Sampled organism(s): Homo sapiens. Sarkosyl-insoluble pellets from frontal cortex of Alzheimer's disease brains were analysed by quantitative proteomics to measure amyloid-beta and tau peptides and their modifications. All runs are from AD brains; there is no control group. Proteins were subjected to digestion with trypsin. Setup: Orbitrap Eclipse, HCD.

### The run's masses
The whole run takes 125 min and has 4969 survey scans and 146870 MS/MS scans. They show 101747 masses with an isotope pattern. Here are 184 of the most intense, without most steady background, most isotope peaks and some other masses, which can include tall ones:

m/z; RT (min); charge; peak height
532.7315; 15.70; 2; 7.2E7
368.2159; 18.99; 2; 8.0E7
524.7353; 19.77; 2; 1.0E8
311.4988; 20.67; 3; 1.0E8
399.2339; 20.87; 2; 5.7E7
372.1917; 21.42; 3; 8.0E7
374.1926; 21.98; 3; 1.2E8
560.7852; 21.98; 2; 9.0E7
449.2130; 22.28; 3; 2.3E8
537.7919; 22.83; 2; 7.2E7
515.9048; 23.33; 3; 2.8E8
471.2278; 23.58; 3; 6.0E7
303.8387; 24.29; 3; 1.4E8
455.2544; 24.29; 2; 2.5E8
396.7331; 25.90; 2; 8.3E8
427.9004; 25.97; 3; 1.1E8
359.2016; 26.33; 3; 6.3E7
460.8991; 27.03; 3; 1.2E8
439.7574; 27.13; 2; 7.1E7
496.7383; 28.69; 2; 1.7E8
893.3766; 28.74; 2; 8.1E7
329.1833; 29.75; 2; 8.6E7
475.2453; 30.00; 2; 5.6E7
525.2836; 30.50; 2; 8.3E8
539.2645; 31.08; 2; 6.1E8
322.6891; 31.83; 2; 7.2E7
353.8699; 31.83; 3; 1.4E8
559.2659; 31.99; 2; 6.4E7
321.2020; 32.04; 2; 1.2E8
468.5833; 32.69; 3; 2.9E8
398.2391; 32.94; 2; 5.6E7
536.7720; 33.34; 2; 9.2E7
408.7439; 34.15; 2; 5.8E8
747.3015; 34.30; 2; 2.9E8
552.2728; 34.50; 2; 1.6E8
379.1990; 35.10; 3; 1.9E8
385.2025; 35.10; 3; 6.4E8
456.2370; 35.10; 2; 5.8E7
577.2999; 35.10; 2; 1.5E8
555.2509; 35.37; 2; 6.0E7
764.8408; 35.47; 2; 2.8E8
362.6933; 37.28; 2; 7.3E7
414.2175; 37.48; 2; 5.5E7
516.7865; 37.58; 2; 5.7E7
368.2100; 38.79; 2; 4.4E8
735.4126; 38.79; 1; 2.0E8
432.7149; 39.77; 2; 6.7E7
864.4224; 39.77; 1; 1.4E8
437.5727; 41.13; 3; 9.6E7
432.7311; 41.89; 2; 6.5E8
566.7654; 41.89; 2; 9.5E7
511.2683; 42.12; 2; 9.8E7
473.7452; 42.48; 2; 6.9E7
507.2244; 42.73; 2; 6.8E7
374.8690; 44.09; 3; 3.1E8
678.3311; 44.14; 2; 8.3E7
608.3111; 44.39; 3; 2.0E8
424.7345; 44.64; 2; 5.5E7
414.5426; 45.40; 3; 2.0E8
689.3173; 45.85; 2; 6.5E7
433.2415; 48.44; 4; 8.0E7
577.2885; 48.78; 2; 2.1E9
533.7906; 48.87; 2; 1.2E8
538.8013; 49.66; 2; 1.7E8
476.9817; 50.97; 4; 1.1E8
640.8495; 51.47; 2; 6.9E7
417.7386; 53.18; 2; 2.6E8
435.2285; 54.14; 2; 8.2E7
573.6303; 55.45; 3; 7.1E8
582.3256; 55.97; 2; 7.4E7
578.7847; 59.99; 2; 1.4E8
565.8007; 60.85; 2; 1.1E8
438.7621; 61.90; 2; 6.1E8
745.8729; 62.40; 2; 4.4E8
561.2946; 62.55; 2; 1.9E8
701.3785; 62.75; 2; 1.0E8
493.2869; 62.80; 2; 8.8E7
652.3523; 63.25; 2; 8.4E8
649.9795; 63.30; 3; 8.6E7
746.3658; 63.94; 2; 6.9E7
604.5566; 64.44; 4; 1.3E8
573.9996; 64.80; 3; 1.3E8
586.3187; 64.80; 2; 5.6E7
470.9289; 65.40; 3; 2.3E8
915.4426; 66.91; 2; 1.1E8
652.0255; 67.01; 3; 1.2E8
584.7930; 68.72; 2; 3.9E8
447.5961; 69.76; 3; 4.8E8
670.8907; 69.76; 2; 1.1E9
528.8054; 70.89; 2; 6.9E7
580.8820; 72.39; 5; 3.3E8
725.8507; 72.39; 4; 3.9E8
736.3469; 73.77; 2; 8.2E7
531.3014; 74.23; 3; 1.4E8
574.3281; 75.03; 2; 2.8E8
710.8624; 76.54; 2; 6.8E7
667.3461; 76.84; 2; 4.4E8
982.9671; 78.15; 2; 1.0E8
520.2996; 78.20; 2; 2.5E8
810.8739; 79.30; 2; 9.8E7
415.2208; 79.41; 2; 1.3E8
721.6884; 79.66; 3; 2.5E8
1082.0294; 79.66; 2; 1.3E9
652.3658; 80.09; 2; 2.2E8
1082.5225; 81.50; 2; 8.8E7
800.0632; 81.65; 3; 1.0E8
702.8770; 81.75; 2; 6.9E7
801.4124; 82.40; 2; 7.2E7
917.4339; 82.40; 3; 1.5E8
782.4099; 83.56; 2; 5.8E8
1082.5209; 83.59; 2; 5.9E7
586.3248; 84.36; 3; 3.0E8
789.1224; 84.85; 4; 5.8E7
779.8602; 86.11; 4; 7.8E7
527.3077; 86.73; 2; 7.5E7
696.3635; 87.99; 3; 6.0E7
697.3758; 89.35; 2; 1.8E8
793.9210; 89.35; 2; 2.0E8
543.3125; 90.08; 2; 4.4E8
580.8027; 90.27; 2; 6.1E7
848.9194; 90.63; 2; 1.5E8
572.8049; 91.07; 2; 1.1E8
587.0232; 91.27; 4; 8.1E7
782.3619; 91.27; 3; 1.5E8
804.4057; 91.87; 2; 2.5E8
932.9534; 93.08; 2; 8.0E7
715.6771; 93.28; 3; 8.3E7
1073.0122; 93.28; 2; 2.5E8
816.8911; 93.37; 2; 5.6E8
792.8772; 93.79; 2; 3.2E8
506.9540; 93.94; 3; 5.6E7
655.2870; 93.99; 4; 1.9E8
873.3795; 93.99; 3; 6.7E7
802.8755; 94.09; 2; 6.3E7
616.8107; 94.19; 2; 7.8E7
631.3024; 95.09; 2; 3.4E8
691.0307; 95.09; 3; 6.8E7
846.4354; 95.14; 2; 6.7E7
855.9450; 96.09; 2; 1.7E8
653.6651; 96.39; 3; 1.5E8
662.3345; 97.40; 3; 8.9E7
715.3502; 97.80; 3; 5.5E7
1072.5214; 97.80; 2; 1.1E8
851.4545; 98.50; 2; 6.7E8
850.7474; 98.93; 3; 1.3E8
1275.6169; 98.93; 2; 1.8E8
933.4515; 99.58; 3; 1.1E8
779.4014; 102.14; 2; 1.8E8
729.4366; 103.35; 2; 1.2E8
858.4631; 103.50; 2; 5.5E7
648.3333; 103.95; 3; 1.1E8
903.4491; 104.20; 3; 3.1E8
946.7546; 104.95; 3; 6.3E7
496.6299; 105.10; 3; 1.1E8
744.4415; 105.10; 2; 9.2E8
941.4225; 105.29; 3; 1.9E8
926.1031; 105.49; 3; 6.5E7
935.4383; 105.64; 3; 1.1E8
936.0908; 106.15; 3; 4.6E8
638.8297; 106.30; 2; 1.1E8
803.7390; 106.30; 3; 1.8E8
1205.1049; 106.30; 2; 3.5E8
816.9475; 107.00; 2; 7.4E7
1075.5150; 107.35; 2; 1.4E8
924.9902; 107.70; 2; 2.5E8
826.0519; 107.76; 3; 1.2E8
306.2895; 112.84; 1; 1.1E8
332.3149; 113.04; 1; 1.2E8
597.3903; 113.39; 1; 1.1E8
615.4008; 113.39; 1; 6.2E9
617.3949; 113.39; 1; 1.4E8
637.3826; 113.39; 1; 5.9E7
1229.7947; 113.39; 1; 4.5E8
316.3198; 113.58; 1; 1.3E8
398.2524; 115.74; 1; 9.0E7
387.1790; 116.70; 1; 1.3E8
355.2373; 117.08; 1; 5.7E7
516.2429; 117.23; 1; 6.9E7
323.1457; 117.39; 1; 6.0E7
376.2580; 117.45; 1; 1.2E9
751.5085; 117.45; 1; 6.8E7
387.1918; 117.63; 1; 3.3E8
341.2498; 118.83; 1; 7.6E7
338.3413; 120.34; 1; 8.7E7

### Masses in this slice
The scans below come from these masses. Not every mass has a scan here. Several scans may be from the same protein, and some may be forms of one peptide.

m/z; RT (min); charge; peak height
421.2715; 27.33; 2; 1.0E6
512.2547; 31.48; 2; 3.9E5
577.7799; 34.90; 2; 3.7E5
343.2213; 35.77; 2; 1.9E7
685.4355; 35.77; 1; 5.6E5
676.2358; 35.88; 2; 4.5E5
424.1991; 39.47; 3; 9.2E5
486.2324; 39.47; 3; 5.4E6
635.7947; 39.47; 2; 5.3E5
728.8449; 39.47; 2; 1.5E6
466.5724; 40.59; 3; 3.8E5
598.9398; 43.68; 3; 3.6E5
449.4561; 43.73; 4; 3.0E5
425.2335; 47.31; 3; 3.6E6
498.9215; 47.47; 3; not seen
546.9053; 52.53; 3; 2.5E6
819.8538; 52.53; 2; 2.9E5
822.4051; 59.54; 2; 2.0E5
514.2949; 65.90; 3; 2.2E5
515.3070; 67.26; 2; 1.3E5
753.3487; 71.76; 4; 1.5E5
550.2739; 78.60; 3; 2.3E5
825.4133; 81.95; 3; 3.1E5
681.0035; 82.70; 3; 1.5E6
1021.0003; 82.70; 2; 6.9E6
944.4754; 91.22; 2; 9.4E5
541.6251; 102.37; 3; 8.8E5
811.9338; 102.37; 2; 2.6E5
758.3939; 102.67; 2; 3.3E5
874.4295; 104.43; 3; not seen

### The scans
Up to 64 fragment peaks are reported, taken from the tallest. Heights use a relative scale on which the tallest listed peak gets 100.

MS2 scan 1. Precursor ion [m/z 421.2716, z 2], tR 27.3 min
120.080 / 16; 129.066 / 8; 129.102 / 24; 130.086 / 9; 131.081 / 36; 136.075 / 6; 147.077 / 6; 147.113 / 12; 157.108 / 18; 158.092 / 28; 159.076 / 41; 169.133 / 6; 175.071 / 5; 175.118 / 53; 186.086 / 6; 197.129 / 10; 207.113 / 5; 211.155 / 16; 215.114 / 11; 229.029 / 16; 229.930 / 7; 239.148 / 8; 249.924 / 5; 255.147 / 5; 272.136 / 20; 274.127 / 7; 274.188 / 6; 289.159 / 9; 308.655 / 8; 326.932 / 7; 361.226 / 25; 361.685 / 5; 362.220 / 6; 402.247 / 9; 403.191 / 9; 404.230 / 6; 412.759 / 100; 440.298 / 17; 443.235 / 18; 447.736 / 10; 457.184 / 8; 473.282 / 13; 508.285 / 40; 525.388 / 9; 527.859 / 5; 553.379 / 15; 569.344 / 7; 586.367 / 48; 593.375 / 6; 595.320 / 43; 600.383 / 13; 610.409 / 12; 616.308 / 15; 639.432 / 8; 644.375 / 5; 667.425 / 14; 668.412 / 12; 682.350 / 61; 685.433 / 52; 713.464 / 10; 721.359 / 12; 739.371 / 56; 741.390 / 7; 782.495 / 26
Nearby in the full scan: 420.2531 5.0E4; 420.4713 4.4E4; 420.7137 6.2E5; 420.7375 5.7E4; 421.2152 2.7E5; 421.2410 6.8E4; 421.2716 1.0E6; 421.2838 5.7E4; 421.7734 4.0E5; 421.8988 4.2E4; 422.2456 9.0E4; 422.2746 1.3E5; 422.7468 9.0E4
Hits:
#1 RVLALGGR (high)
Peak assignments: y1-H2O (157.108) | y1-NH3 (158.092) | y1 (175.118) | y2-NH3 (215.114) | b2-NH3 (239.148) | y3-NH3 (272.136) | y3 (289.159) | y4 (402.247) | parent-NH3++ (412.759) | b4 (440.298) | y5 (473.282) | a5 (525.388) | b5 (553.379) | y6-NH3 (569.344) | y6 (586.367) | b6-NH3 (593.375) | b6 (610.409) | a7 (639.432) | b7 (667.425) | y7-NH3 (668.412) | y7 (685.433)
Likely co-fragmented peptide: TGSSFSVR, charge 2, m/z 420.71; its peaks: b2 (159.076) | y2 (274.188) | y4 (508.285) | y5 (595.320) | y6 (682.350) | y7 (739.371)

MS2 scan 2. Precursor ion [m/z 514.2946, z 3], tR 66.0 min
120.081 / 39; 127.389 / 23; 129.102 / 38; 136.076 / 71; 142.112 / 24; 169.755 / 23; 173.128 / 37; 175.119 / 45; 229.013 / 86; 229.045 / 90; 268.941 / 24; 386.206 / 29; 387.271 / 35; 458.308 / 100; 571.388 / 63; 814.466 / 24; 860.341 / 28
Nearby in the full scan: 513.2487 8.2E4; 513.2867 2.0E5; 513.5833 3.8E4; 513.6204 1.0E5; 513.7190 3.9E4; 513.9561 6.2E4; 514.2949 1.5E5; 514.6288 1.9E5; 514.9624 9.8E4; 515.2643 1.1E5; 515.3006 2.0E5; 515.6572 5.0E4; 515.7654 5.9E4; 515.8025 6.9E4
Hits:
#1 GKEALVENEIAVLR (fairly high)
Peak assignments: y1 (175.119) | b4 (386.206) | y3 (387.271) | y4 (458.308) | y5 (571.388) | y7 (814.466)

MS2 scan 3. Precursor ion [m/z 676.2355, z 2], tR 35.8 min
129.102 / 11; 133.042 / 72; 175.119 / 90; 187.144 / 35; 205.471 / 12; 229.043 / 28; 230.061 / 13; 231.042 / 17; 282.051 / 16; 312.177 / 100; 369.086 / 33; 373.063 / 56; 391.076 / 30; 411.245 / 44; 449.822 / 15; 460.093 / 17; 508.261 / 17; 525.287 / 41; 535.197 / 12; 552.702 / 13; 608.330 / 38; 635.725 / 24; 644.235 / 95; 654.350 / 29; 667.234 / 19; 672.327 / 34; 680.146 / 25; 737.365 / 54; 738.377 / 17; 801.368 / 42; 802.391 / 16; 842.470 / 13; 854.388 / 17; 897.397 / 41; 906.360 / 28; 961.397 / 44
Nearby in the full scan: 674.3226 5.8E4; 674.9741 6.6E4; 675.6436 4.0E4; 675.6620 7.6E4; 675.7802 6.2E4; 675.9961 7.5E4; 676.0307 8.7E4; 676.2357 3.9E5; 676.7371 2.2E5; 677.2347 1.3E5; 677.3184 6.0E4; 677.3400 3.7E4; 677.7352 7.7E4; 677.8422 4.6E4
Hits:
#1 C(+39.99)SC(+57.02)C(+57.02)EM(+15.99)NVHR (medium)
Peak assignments: immonium C(cam) (133.042) | y1 (175.119) | b2 (231.042) | y2 (312.177) | b3-H2O (373.063) | b3 (391.076) | y3 (411.245) | y4-NH3 (508.261) | y4 (525.287) | y8-NH3++ (552.702) | parent-CH4SO++ (644.235) | parent-H2O++ (667.234) | y5 (672.327) | b5 (680.146) | y6-CH4SO (737.365) | y6 (801.368) | y7-CH4SO (897.397) | y7 (961.397)

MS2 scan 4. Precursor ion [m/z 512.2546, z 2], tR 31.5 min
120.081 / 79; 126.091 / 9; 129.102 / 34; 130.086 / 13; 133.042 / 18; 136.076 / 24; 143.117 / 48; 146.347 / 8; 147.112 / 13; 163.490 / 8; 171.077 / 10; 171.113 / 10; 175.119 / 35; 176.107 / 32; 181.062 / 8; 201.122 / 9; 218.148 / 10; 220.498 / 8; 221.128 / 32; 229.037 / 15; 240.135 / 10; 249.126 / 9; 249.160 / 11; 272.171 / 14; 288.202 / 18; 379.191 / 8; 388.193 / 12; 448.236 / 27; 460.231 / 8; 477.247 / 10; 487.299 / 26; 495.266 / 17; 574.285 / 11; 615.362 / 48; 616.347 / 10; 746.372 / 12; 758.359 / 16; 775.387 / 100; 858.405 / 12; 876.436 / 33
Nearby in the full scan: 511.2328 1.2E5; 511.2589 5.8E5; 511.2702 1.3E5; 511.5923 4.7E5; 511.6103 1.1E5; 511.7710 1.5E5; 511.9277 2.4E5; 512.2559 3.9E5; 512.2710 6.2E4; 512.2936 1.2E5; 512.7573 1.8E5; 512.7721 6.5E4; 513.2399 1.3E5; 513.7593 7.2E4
Hits:
#1 FTC(+57.02)QQALR (high)
Peak assignments: immonium F (120.081) | immonium C(cam) (133.042) | y1 (175.119) | a2 (221.128) | b2 (249.126) | y2 (288.202) | y6++ (388.193) | y4 (487.299) | y5 (615.362) | y6-NH3 (758.359) | y6 (775.387) | y7 (876.436)

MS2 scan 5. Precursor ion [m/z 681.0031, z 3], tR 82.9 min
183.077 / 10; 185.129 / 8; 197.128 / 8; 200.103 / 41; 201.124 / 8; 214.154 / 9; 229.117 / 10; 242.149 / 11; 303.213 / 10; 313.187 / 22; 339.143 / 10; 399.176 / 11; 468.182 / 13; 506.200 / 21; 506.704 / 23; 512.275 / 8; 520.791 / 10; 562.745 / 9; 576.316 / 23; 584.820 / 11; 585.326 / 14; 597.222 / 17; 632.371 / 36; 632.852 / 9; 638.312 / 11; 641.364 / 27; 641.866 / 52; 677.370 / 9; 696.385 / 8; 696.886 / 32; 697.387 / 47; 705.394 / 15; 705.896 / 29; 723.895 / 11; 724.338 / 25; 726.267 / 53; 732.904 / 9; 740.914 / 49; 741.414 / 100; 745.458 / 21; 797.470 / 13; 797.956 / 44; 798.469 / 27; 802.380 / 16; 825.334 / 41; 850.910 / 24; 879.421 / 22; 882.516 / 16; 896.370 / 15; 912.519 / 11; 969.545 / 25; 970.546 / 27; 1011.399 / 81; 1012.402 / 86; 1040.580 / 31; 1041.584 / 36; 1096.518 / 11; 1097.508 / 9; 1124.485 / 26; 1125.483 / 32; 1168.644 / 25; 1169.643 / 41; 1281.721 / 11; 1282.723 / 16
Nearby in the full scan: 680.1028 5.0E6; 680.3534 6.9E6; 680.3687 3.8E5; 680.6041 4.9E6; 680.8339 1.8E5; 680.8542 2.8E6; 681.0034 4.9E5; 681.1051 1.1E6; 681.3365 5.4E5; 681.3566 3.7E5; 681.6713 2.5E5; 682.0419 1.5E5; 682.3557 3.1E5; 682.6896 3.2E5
Hits:
#1 (+42.01)-AGLGPGVGDSEGGPRPLFC(+57.02)R (fairly high)
Peak assignments: b7-H2O (576.316) | y11++ (638.312) | y13++ (724.338) | y15++ (802.380) | y16++ (850.910) | y17++ (879.421)
Likely co-fragmented peptide: SNHEEEVADLLAQIQASHITVERK, charge 4, m/z 680.10; its peaks: y2 (303.213) | b3 (339.143) | b4 (468.182) | b5 (597.222) | y5 (632.371) | b6 (726.267) | y6 (745.458) | b7 (825.334) | y7 (882.516) | b8 (896.370) | y8 (969.545) | b9 (1011.399) | y9 (1040.580) | b10 (1124.485) | y10 (1168.644) | y11 (1281.721)

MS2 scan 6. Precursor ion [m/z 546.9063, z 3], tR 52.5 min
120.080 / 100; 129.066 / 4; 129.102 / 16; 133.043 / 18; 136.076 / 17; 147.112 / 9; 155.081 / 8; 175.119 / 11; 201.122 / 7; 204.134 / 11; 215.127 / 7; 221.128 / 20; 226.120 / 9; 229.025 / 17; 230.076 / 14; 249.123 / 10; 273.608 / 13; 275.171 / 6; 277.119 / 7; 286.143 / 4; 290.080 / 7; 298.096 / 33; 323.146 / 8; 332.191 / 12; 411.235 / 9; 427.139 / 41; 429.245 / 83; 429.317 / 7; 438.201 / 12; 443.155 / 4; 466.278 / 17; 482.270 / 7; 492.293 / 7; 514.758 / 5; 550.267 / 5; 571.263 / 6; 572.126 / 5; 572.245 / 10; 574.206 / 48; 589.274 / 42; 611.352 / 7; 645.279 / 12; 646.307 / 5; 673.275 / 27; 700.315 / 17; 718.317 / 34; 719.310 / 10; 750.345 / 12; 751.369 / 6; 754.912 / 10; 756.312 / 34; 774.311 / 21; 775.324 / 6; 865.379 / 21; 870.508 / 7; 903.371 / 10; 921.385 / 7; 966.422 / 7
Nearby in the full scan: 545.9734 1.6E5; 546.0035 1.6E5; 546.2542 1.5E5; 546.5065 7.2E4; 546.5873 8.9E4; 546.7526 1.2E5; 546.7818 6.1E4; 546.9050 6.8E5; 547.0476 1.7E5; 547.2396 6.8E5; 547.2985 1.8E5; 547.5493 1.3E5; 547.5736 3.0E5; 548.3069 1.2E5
Hits:
#1 C(+57.02)HEFVTFEC(+57.02)PGAGK (high)
Peak assignments: immonium F (120.080) | GA internal (129.066) | y1-H2O (129.102) | a1 (133.043) | y1 (147.112) | PG internal (155.081) | VT internal (201.122) | y2 (204.134) | y5++ (215.127) | TF-CO internal (221.128) | PGA internal (226.120) | TF internal (249.123) | y3 (275.171) | EF internal (277.119) | EC(+57.02) internal (290.080) | b2 (298.096) | y4 (332.191) | b3 (427.139) | y5 (429.245) | y6-NH3 (572.245) | b4 (574.206) | y6 (589.274) | a5 (645.279) | b5 (673.275) | y7 (718.317) | b6-H2O (756.312) | y8 (865.379) | b7-H2O (903.371) | b7 (921.385)

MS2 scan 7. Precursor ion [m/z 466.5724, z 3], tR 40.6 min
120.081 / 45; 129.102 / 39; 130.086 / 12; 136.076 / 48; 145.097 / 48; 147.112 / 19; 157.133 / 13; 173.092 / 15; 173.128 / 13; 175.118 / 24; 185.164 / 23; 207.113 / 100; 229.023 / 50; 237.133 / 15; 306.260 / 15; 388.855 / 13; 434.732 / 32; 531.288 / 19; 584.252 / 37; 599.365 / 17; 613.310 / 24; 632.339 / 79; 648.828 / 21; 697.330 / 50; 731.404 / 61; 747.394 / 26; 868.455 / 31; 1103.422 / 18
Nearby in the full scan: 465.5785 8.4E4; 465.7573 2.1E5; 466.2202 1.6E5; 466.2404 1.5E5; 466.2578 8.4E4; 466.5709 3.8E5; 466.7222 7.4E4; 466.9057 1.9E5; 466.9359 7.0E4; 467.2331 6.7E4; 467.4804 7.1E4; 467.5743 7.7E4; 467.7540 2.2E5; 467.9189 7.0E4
Hits:
#1 TADEIHVTVGEAR (high)
Peak assignments: a2 (145.097) | b2 (173.092) | y1 (175.118) | y8++ (434.732) | y5 (531.288) | y11++ (613.310) | y6 (632.339) | y12++ (648.828) | y7 (731.404) | y8 (868.455)

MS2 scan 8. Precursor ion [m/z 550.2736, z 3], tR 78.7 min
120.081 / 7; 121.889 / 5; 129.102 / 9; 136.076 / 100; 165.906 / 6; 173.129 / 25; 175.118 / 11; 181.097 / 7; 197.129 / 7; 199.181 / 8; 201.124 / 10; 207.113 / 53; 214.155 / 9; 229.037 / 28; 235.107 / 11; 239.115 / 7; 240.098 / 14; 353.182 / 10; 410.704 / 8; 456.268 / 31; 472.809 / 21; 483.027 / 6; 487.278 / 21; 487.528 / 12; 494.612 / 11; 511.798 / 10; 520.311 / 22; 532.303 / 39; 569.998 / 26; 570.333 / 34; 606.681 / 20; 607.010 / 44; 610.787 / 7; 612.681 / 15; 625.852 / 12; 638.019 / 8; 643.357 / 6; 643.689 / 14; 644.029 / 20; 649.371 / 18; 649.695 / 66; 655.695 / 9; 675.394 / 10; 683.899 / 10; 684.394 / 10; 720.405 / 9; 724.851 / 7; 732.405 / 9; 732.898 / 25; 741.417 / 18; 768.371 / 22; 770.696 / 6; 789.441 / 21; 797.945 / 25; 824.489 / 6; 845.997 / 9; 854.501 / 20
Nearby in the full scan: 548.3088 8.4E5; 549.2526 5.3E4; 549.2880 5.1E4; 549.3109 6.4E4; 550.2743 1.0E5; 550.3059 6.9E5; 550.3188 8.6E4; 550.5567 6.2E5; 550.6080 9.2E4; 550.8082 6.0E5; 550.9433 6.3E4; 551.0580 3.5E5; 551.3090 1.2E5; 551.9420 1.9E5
Hits:
#1 LSVEVWDWDRTSR (fairly high)
Peak assignments: a2 (173.129) | y1 (175.118) | b2 (201.124) | y6++ (410.704) | y9++ (610.787) | y11++ (724.851) | y12++ (768.371)

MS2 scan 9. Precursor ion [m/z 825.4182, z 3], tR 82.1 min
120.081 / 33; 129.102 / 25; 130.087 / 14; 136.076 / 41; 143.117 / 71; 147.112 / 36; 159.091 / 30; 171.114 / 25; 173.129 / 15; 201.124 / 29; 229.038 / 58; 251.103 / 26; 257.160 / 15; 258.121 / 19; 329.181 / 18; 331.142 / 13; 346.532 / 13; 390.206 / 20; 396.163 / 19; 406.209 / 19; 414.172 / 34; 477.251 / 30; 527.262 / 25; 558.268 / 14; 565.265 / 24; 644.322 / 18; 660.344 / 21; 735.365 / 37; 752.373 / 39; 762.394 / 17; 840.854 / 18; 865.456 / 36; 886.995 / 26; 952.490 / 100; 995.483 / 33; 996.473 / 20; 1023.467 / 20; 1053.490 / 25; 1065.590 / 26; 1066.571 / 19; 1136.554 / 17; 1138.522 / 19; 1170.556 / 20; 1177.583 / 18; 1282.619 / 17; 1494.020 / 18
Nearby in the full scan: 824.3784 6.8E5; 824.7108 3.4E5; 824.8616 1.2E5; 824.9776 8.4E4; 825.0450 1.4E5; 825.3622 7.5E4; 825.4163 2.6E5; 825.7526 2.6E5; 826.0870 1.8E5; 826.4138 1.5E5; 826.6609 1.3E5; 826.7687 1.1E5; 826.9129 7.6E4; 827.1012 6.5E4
Hits:
#1 AVTGYKDPYTGQQISLFQAMQK (high)
Peak assignments: immonium F (120.081) | y1-H2O (129.102) | y1-NH3 (130.087) | immonium Y (136.076) | a2 (143.117) | y1 (147.112) | b2 (171.114) | VT-CO internal (173.129) | VT internal (201.124) | y2-H2O (257.160) | b4 (329.181) | QAM internal (331.142) | y3 (406.209) | y4 (477.251) | b7 (735.365) | y6 (752.373) | y7 (865.456) | y8 (952.490) | b9 (995.483)

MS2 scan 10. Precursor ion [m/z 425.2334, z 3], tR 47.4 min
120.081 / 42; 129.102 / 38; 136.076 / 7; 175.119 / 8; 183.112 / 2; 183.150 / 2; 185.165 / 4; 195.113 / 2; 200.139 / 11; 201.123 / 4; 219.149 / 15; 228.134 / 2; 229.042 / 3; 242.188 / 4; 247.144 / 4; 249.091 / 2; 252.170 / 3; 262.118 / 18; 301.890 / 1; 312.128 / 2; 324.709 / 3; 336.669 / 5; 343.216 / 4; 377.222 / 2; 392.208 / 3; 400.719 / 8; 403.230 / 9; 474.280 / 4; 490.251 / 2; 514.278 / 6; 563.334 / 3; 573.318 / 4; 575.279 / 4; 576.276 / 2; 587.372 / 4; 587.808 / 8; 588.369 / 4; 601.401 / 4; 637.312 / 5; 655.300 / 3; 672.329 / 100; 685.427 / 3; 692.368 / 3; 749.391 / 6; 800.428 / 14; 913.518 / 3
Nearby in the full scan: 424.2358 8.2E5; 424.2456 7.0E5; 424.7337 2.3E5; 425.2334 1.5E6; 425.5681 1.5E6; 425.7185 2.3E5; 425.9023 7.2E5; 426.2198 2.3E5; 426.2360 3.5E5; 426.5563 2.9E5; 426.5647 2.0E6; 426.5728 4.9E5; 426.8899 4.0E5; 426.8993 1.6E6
Hits:
#1 VFNLKPGDVER (high)
Peak assignments: immonium F (120.081) | y1 (175.119) | NL-CO internal (200.139) | a2 (219.149) | NL internal (228.134) | LK internal (242.188) | b2 (247.144) | FN internal (262.118) | y6++ (336.669) | y7-NH3++ (392.208) | y7++ (400.719) | y3 (403.230) | b4 (474.280) | y9++ (514.278) | y5 (575.279) | y10++ (587.808) | y6-NH3 (655.300) | y6 (672.329) | y7 (800.428) | y8 (913.518)

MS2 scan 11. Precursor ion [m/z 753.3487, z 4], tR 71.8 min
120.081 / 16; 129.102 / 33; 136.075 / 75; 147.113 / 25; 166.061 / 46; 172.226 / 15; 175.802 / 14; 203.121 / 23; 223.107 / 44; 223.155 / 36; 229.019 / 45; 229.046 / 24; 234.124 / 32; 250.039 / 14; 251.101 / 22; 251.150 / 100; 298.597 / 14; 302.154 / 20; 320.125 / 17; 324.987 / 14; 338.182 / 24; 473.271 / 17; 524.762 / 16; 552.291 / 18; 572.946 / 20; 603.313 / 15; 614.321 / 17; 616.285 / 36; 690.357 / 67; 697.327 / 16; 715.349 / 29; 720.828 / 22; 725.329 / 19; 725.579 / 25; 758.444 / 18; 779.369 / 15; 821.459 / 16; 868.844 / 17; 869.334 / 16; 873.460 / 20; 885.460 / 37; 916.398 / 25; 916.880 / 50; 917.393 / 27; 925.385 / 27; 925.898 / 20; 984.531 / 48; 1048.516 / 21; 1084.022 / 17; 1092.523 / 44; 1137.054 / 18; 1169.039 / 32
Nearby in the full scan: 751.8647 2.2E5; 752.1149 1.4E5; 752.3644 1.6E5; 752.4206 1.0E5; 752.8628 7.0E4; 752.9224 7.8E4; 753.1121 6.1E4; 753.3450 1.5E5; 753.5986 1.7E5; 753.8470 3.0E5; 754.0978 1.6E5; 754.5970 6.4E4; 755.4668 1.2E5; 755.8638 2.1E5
Hits:
#1 LHSYSSPTFC(+57.02)DHC(+57.02)GSLLYGLVHQGM(+15.99)K (fairly high)
Peak assignments: immonium F (120.081) | y1-H2O (129.102) | immonium Y (136.075) | y1 (147.113) | a2 (223.155) | b2 (251.150) | b3 (338.182) | y9++ (524.762) | y5-CH4SO (552.291) | y5 (616.285) | y6 (715.349) | y8-CH4SO (821.459) | b15++ (868.844) | y8 (885.460) | b16++ (925.385) | y9-CH4SO (984.531) | y9 (1048.516)

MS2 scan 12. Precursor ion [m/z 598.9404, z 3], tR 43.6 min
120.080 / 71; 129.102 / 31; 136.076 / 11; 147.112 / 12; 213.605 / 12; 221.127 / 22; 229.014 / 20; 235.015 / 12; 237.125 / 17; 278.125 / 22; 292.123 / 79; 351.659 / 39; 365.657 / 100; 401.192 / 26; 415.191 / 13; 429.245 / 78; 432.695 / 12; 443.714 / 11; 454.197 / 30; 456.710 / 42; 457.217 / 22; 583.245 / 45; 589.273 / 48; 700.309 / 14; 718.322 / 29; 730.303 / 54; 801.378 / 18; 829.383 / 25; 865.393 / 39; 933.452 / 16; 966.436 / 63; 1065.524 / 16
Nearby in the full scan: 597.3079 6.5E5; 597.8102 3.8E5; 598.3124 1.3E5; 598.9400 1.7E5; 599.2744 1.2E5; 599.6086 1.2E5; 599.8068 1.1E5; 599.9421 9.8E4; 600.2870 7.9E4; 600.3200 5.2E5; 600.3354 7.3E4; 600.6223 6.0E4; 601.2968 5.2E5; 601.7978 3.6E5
Compared with scan 6, this peptide measures about 156.10 Da heavier. Shared peaks include that scan's y1, y5, y6, y7 and y8. Moved by the same mass: scan 6's b2 to 454.197 (b3 here), b3 to 583.245 (b4 here), b4 to 730.303 (b5 here), b5 to 829.383 (b6 here).
Hits:
#1 RC(+57.02)HEFVTFEC(+57.02)PGAGK (high)
Peak assignments: immonium F (120.080) | y1-H2O (129.102) | y1 (147.112) | b4++ (292.123) | b5++ (365.657) | b6++ (415.191) | y5 (429.245) | b3 (454.197) | b7-H2O++ (456.710) | b4 (583.245) | y6 (589.273) | y7-H2O (700.309) | y7 (718.322) | b5 (730.303) | a6 (801.378) | b6 (829.383) | y8 (865.393) | y9 (966.436) | y10 (1065.524)

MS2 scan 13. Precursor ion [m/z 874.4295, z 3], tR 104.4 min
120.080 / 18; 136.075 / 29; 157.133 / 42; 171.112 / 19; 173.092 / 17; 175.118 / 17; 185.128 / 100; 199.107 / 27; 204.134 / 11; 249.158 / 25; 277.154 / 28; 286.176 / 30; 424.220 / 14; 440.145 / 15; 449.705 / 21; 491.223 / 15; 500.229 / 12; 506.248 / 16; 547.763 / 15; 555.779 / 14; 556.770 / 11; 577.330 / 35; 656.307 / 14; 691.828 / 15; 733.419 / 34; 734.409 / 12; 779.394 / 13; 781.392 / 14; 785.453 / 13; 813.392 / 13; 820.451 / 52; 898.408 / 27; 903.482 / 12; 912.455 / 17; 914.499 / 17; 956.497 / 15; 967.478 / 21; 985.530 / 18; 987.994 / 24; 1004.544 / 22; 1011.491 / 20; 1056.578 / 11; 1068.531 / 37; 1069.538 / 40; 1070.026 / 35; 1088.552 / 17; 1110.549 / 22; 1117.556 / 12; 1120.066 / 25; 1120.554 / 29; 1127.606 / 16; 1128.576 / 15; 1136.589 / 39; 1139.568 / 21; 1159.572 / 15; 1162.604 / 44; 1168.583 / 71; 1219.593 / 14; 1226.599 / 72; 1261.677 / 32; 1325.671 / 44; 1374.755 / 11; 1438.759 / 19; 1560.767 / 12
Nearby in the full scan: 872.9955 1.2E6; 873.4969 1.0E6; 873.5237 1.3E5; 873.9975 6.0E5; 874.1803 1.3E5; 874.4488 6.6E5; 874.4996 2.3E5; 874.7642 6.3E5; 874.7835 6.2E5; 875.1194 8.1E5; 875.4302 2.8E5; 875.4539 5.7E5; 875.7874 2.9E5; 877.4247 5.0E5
Hits:
#1 LYFVM(+15.99)EYVTGGDLMYHIQQLGK (low)
#2 LYFVMEYVTGGDLM(+15.99)YHIQQLGK (very low)
Peak assignments under the best match: immonium F (120.080) | immonium Y (136.075) | y2 (204.134) | a2 (249.158) | b2 (277.154) | b3 (424.220) | y17-H2O++ (967.478) | y14 (1560.767)

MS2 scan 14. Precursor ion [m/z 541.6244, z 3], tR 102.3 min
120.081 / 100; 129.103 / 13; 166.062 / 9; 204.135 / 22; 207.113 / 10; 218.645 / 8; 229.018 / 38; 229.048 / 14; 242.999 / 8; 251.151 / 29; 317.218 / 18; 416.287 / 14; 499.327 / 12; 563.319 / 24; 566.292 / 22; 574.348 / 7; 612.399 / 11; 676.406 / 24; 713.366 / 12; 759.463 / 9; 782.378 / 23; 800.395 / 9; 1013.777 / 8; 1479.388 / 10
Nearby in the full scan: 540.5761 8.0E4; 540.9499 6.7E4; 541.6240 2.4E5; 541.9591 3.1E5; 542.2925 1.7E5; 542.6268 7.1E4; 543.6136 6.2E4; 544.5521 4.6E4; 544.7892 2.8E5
Hits:
#1 LHISDFSFLM(+15.99)VLGK (high)
Peak assignments: immonium F (120.081) | y1-H2O (129.103) | y2 (204.135) | b2 (251.151) | y3 (317.218) | y4 (416.287) | y5-CH4SO (499.327) | y5 (563.319) | b5 (566.292) | y6 (676.406) | b6 (713.366) | b7-H2O (782.378) | b7 (800.395)

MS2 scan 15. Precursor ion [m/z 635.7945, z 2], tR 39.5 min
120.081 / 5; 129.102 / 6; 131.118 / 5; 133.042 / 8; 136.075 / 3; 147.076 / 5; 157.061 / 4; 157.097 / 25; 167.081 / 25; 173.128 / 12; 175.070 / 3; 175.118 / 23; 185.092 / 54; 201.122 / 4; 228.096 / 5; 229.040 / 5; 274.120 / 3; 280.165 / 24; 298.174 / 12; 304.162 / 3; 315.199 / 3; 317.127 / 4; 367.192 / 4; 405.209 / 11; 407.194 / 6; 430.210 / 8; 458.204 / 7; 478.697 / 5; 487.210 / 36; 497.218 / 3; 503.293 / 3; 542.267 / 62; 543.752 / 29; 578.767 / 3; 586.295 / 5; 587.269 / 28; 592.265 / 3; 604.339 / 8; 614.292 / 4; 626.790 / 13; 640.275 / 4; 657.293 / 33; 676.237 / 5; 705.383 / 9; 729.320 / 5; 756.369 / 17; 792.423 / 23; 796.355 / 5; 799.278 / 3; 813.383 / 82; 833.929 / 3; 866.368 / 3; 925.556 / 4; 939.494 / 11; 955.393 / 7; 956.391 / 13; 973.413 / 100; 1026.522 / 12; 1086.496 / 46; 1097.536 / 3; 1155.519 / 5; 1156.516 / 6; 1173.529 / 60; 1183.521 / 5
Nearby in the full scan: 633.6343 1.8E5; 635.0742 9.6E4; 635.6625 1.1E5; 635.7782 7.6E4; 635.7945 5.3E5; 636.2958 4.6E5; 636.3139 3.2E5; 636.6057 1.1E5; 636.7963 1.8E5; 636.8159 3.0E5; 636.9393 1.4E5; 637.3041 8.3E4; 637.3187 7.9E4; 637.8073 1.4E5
Hits:
#1 PSLC(+57.02)GVDHTER (high)
Peak assignments: immonium C(cam) (133.042) | a2 (157.097) | b2-H2O (167.081) | SL-CO internal (173.128) | y1 (175.118) | b2 (185.092) | SL internal (201.122) | LC(+57.02) internal (274.120) | b3-H2O (280.165) | b3 (298.174) | y2 (304.162) | C(+57.02)GV internal (317.127) | y3 (405.209) | y7++ (407.194) | a4 (430.210) | b4 (458.204) | y8-NH3++ (478.697) | y8++ (487.210) | b5-H2O (497.218) | y4 (542.267) | y9++ (543.752) | y10++ (587.269) | b6 (614.292) | parent-H2O++ (626.790) | y5 (657.293) | b7 (729.320) | y6 (756.369) | y7-NH3 (796.355) | y7 (813.383) | y8-H2O (955.393) | y8-NH3 (956.391) | y8 (973.413) | y9 (1086.496) | y10-H2O (1155.519) | y10-H2O isotope (1156.516) | y10 (1173.529)

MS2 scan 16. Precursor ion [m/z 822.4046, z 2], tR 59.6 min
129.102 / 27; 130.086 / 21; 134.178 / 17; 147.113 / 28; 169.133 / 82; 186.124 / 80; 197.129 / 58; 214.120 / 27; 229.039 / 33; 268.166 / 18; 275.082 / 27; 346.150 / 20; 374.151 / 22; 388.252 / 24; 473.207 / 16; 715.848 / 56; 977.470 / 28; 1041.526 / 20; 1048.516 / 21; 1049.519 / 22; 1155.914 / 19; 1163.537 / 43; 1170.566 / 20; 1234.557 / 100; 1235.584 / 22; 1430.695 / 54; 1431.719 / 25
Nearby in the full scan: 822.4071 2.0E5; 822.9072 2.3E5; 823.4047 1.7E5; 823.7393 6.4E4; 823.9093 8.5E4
Hits:
#1 NVPVADADNC(+57.02)SLLQK (high)
Peak assignments: y1-H2O (129.102) | y1-NH3 (130.086) | y1 (147.113) | VP-CO internal (169.133) | a2 (186.124) | VP internal (197.129) | b2 (214.120) | PVA internal (268.166) | NC(+57.02) internal (275.082) | y3 (388.252) | y13++ (715.848) | y8 (977.470) | y9 (1048.516) | y9 isotope (1049.519) | y10 (1163.537) | y11 (1234.557) | y13 (1430.695)

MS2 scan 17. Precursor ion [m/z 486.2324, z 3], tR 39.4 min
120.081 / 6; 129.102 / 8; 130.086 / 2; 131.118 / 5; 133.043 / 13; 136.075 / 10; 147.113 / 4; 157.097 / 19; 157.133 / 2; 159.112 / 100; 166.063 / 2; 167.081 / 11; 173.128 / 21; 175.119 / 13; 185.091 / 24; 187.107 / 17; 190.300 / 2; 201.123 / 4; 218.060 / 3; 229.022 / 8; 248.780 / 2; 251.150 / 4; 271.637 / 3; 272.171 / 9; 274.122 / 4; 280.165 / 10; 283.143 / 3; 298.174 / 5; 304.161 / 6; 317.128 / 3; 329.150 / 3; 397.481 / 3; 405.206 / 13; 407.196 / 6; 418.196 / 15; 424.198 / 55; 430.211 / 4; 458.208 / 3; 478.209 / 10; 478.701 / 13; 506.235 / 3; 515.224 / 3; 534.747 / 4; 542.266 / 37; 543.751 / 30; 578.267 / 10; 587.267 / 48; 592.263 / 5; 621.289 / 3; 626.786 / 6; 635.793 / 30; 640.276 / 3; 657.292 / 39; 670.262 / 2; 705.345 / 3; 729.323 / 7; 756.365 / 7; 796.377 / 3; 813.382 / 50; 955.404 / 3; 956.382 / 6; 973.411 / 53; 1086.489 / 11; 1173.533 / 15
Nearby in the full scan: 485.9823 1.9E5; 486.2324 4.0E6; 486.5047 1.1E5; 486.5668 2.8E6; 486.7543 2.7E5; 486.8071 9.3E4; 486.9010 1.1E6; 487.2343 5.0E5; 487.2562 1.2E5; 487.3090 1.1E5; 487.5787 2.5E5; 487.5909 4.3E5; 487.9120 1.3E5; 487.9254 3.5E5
Against scan 15, the neutral mass is about 186.10 Da heavier. The two peak together, so the shorter may have broken off the longer in the ion source. Shared peaks include that scan's y6, y7, y7++, y8, y9, y9++, y10 and y10++.
Hits:
#1 SVPSLC(+57.02)GVDHTER (high)
Peak assignments: GV-CO internal (129.102) | immonium C(cam) (133.043) | GV internal (157.097) | a2 (159.112) | PS-H2O internal (167.081) | SL-CO internal (173.128) | y1 (175.119) | PS internal (185.091) | b2 (187.107) | SL internal (201.123) | C(+57.02)G internal (218.060) | y4++ (271.637) | LC(+57.02) internal (274.122) | PSL-H2O internal (280.165) | PSL internal (298.174) | y2 (304.161) | C(+57.02)GV internal (317.128) | y5++ (329.150) | y3 (405.206) | y7++ (407.196) | y11+++ (424.198) | LC(+57.02)GV internal (430.211) | PSLC(+57.02) internal (458.208) | y8-H2O++ (478.209) | y8-NH3++ (478.701) | PSLC(+57.02)G internal (515.224) | y9-H2O++ (534.747) | y4 (542.266) | y9++ (543.751) | y10-H2O++ (578.267) | y10++ (587.267) | y11-H2O++ (626.786) | y11++ (635.793) | y5 (657.292) | y6 (756.365) | y7 (813.382) | y8-H2O (955.404) | y8-NH3 (956.382) | y8 (973.411) | y9 (1086.489) | y10 (1173.533)

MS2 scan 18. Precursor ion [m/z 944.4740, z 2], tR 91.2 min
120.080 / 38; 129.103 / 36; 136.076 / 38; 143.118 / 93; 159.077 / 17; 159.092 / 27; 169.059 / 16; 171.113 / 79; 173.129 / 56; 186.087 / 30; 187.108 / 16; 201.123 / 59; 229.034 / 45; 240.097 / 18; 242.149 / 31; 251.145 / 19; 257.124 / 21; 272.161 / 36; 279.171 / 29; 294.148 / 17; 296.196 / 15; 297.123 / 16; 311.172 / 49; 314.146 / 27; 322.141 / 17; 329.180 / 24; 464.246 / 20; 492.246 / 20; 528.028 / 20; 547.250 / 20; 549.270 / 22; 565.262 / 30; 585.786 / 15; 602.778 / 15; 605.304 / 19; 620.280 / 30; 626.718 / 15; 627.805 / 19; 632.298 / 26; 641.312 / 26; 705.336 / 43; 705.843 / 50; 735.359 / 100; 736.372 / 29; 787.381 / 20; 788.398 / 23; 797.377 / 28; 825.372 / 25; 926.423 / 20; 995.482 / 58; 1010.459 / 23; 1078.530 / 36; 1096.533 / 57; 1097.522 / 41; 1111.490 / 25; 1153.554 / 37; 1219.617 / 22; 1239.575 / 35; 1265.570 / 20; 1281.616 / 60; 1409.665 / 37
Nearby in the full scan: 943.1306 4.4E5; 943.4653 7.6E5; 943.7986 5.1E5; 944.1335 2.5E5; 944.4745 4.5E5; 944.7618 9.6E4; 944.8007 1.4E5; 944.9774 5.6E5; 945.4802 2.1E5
Against scan 9, this peptide measures about 586.30 Da lighter. Recurring here: that scan's b2, b4, b7 and b9.
Hits:
#1 AVTGYKDPYTGQQISLF (high)
Peak assignments: immonium F (120.080) | immonium Y (136.076) | a2 (143.118) | TG internal (159.077) | b2 (171.113) | VT-CO internal (173.129) | GQ internal (186.087) | VT internal (201.123) | QI internal (242.149) | QQ internal (257.124) | b3 (272.161) | y2 (279.171) | b4-H2O (311.172) | GQQ internal (314.146) | TGY internal (322.141) | b4 (329.180) | b5 (492.246) | PYTGQ internal (547.250) | b12-H2O++ (632.298) | b12++ (641.312) | b13++ (705.336) | b13++ isotope (705.843) | b7 (735.359) | b9 (995.482) | b10-H2O (1078.530) | b10 (1096.533) | b11 (1153.554) | b12 (1281.616) | b13 (1409.665)

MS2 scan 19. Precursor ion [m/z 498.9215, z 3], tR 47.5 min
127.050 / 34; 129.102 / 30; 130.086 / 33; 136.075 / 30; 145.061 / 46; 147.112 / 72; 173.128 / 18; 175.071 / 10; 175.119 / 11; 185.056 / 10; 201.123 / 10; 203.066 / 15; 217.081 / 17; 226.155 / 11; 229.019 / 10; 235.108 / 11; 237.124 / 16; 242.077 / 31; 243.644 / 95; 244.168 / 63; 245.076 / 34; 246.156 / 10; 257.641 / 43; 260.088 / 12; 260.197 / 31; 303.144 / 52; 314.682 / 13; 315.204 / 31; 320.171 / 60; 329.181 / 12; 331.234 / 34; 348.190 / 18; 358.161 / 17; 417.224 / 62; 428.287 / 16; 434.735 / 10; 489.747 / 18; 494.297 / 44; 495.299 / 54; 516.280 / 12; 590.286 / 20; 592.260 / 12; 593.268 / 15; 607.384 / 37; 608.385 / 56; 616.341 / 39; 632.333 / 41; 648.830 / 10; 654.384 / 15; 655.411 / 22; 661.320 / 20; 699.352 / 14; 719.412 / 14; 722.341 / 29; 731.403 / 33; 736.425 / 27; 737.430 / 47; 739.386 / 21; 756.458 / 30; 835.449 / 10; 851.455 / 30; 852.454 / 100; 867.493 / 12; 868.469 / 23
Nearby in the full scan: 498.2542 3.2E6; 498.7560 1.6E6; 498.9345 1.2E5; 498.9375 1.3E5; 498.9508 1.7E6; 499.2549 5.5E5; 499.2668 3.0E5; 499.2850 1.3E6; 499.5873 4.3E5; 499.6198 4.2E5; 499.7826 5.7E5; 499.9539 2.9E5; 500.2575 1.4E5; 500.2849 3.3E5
Relative to scan 7, the neutral mass is about 97.05 Da heavier. Recurring here: that scan's y1, y6, y7, y8, y8++ and y12++.
Hits:
#1 PTADEIHVTVGEAR (medium)
Peak assignments: y1 (175.119) | y2 (246.156) | y8++ (434.735) | y6 (632.333) | y12++ (648.830) | y13++ (699.352) | y7 (731.403) | y8 (868.469)

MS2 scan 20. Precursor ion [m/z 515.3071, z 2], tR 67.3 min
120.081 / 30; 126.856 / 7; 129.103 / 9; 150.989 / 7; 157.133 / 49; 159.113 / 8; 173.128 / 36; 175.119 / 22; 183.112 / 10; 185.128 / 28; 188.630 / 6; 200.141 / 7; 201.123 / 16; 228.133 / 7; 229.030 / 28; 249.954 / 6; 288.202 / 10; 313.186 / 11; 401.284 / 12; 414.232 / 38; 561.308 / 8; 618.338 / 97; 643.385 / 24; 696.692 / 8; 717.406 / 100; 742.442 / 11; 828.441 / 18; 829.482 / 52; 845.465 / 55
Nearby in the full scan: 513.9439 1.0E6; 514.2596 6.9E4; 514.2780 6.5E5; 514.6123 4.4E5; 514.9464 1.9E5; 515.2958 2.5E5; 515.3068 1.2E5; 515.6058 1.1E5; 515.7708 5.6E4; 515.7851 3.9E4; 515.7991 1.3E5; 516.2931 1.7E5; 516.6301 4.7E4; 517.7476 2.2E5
Hits:
#1 SLSVQNLIR (high)
Peak assignments: a2 (173.128) | y1 (175.119) | b2-H2O (183.112) | b2 (201.123) | y2 (288.202) | y3 (401.284) | y5 (643.385) | y7 (829.482)

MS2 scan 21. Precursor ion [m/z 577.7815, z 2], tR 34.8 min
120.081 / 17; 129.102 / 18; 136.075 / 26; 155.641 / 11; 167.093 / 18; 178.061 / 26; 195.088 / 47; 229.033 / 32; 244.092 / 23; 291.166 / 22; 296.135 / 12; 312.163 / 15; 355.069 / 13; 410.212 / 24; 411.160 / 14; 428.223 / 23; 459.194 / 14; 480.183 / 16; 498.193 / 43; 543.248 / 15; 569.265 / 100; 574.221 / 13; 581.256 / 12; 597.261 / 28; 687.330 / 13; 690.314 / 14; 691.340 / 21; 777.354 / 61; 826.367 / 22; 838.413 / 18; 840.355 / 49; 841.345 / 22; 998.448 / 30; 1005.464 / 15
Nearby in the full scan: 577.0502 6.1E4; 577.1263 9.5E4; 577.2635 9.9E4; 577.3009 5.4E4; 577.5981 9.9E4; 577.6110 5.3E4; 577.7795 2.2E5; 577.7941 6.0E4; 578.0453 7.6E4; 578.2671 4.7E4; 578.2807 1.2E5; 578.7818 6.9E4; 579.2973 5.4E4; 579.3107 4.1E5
Hits:
#1 RC(+57.02)FFGASPGR (fairly high)
Peak assignments: immonium F (120.081) | y3-NH3 (312.163) | parent-NH3++ (569.265) | y7 (691.340) | b7 (826.367) | y8 (838.413) | y9 (998.448)
Likely co-fragmented peptide: GHTDSVQDISFDHSGK, charge 3, m/z 577.26; its peaks: b2 (195.088) | y3 (291.166) | b3 (296.135) | b4 (411.160) | y4 (428.223) | b5 (498.193) | y5 (543.248) | b6 (597.261) | y7 (777.354) | y9 (1005.464)

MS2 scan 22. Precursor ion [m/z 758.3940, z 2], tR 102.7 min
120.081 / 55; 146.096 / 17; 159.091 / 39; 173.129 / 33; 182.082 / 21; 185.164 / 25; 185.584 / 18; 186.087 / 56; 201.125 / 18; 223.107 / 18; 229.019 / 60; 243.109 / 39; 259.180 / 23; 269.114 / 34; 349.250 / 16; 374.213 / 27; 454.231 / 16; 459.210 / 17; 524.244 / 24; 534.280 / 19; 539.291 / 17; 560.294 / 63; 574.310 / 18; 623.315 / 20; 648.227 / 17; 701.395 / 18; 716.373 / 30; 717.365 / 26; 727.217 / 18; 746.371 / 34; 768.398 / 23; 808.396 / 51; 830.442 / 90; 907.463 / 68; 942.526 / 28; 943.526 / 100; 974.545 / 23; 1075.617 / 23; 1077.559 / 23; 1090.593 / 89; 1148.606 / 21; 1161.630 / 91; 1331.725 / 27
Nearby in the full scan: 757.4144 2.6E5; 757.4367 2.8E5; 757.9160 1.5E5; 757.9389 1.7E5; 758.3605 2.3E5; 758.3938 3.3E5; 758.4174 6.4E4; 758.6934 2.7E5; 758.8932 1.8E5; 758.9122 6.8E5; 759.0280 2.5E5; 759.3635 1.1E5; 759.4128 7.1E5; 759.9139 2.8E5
Hits:
#1 DASHLVGQVLGAVSY (high)
Peak assignments: y1 (182.082) | y2 (269.114) | b9++ (454.231) | b5 (524.244) | b11++ (539.291) | b6 (623.315) | b8 (808.396) | b9 (907.463) | y10-H2O (974.545) | b11 (1077.559) | b12 (1148.606)

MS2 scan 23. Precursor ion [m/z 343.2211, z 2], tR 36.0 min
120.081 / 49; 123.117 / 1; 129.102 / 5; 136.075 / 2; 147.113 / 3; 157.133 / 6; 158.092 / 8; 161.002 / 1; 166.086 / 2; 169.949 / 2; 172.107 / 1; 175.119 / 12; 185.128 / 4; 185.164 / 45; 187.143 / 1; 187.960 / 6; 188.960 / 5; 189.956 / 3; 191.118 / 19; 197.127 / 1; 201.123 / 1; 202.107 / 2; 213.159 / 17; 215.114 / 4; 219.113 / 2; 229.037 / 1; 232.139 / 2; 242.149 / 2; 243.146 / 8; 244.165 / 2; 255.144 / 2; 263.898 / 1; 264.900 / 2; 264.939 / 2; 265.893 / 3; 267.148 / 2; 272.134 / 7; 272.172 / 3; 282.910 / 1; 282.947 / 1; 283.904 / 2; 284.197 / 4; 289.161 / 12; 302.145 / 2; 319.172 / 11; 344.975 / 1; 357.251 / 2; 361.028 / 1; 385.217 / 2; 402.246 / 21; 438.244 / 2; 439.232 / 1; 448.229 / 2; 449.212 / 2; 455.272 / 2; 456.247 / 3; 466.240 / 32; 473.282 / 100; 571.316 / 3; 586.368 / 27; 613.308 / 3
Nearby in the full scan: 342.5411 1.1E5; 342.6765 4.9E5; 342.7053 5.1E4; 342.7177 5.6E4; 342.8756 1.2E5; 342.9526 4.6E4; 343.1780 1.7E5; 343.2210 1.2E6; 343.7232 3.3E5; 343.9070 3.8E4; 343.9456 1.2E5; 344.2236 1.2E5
Compared with scan 1, the neutral mass is about 156.10 Da lighter. Shared peaks include scan 1's y1, y3, y4, y5 and y6. Shifted by that mass: scan 1's b4 to 284.197 (b3 here).
Hits:
#1 VLALGGR (high)
Peak assignments: LA-CO internal (157.133) | y1-NH3 (158.092) | y1 (175.119) | LA internal (185.128) | a2 (185.164) | b2 (213.159) | y2-NH3 (215.114) | y2 (232.139) | ALG internal (242.149) | y3-NH3 (272.134) | b3 (284.197) | y3 (289.161) | y4-NH3 (385.217) | y4 (402.246) | y5 (473.282) | y6 (586.368)

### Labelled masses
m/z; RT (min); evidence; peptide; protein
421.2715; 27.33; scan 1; RVLALGGR; PRKCG
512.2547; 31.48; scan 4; FTC(+57.02)QQALR; PNCK
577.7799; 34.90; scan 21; RC(+57.02)FFGASPGR; PRKCG
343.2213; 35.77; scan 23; VLALGGR; PRKCG
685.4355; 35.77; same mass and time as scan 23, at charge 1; VLALGGR; PRKCG
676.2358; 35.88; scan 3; C(+39.99)SC(+57.02)C(+57.02)EM(+15.99)NVHR (uncertain); PRKCG, if the peptide is right
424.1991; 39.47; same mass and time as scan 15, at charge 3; PSLC(+57.02)GVDHTER; PRKCG
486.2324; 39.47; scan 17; SVPSLC(+57.02)GVDHTER; PRKCG
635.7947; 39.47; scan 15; PSLC(+57.02)GVDHTER; PRKCG
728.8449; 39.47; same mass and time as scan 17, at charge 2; SVPSLC(+57.02)GVDHTER; PRKCG
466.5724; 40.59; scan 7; TADEIHVTVGEAR; PRKCG
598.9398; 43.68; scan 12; RC(+57.02)HEFVTFEC(+57.02)PGAGK; PRKCG
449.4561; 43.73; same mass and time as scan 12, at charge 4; RC(+57.02)HEFVTFEC(+57.02)PGAGK; PRKCG
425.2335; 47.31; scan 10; VFNLKPGDVER; PRKCG
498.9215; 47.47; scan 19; PTADEIHVTVGEAR (uncertain); PRKCG, if the peptide is right
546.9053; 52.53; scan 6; C(+57.02)HEFVTFEC(+57.02)PGAGK; PRKCG
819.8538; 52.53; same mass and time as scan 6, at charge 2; C(+57.02)HEFVTFEC(+57.02)PGAGK; PRKCG
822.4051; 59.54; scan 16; NVPVADADNC(+57.02)SLLQK; PRKCG
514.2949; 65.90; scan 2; GKEALVENEIAVLR; PNCK
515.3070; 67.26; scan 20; SLSVQNLIR; KCNQ5
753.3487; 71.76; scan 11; LHSYSSPTFC(+57.02)DHC(+57.02)GSLLYGLVHQGM(+15.99)K; PRKCG
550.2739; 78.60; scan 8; LSVEVWDWDRTSR; PRKCG
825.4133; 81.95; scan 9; AVTGYKDPYTGQQISLFQAMQK; PLEC
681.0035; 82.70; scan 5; (+42.01)-AGLGPGVGDSEGGPRPLFC(+57.02)R; PRKCG
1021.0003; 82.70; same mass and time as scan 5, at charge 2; (+42.01)-AGLGPGVGDSEGGPRPLFC(+57.02)R; PRKCG
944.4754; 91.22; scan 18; AVTGYKDPYTGQQISLF; PLEC
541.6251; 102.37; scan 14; LHISDFSFLM(+15.99)VLGK; PRKCG
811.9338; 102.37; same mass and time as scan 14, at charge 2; LHISDFSFLM(+15.99)VLGK; PRKCG
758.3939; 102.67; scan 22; DASHLVGQVLGAVSY; PNCK
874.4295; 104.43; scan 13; LYFVM(+15.99)EYVTGGDLMYHIQQLGK (only a guess); PRKCG, if the peptide is right

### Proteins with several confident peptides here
- Scans 1, 5, 6, 7, 8, 10, 11, 12, 14, 15, 16, 17, 21 and 23: 14 peptides of Protein kinase C gamma type (PRKCG, P05129). These scans cover residues 2-21, 76-90, 105-130, 145-157, 169-181, 228-238, 240-252, 287-301, 336-359 and 401-408 of its 697 residues. Scans 3, 13 and 19 may belong here too.
- Scans 2, 4 and 22: 3 peptides of Calcium/calmodulin-dependent protein kinase type 1B (PNCK, Q6P2M8). These scans cover residues 53-66, 112-126 and 259-266 of its 343 residues.
- Scans 9 and 18: 2 peptides of Plectin (PLEC, Q15149). These scans cover residues 2910-2931 of its 4684 residues.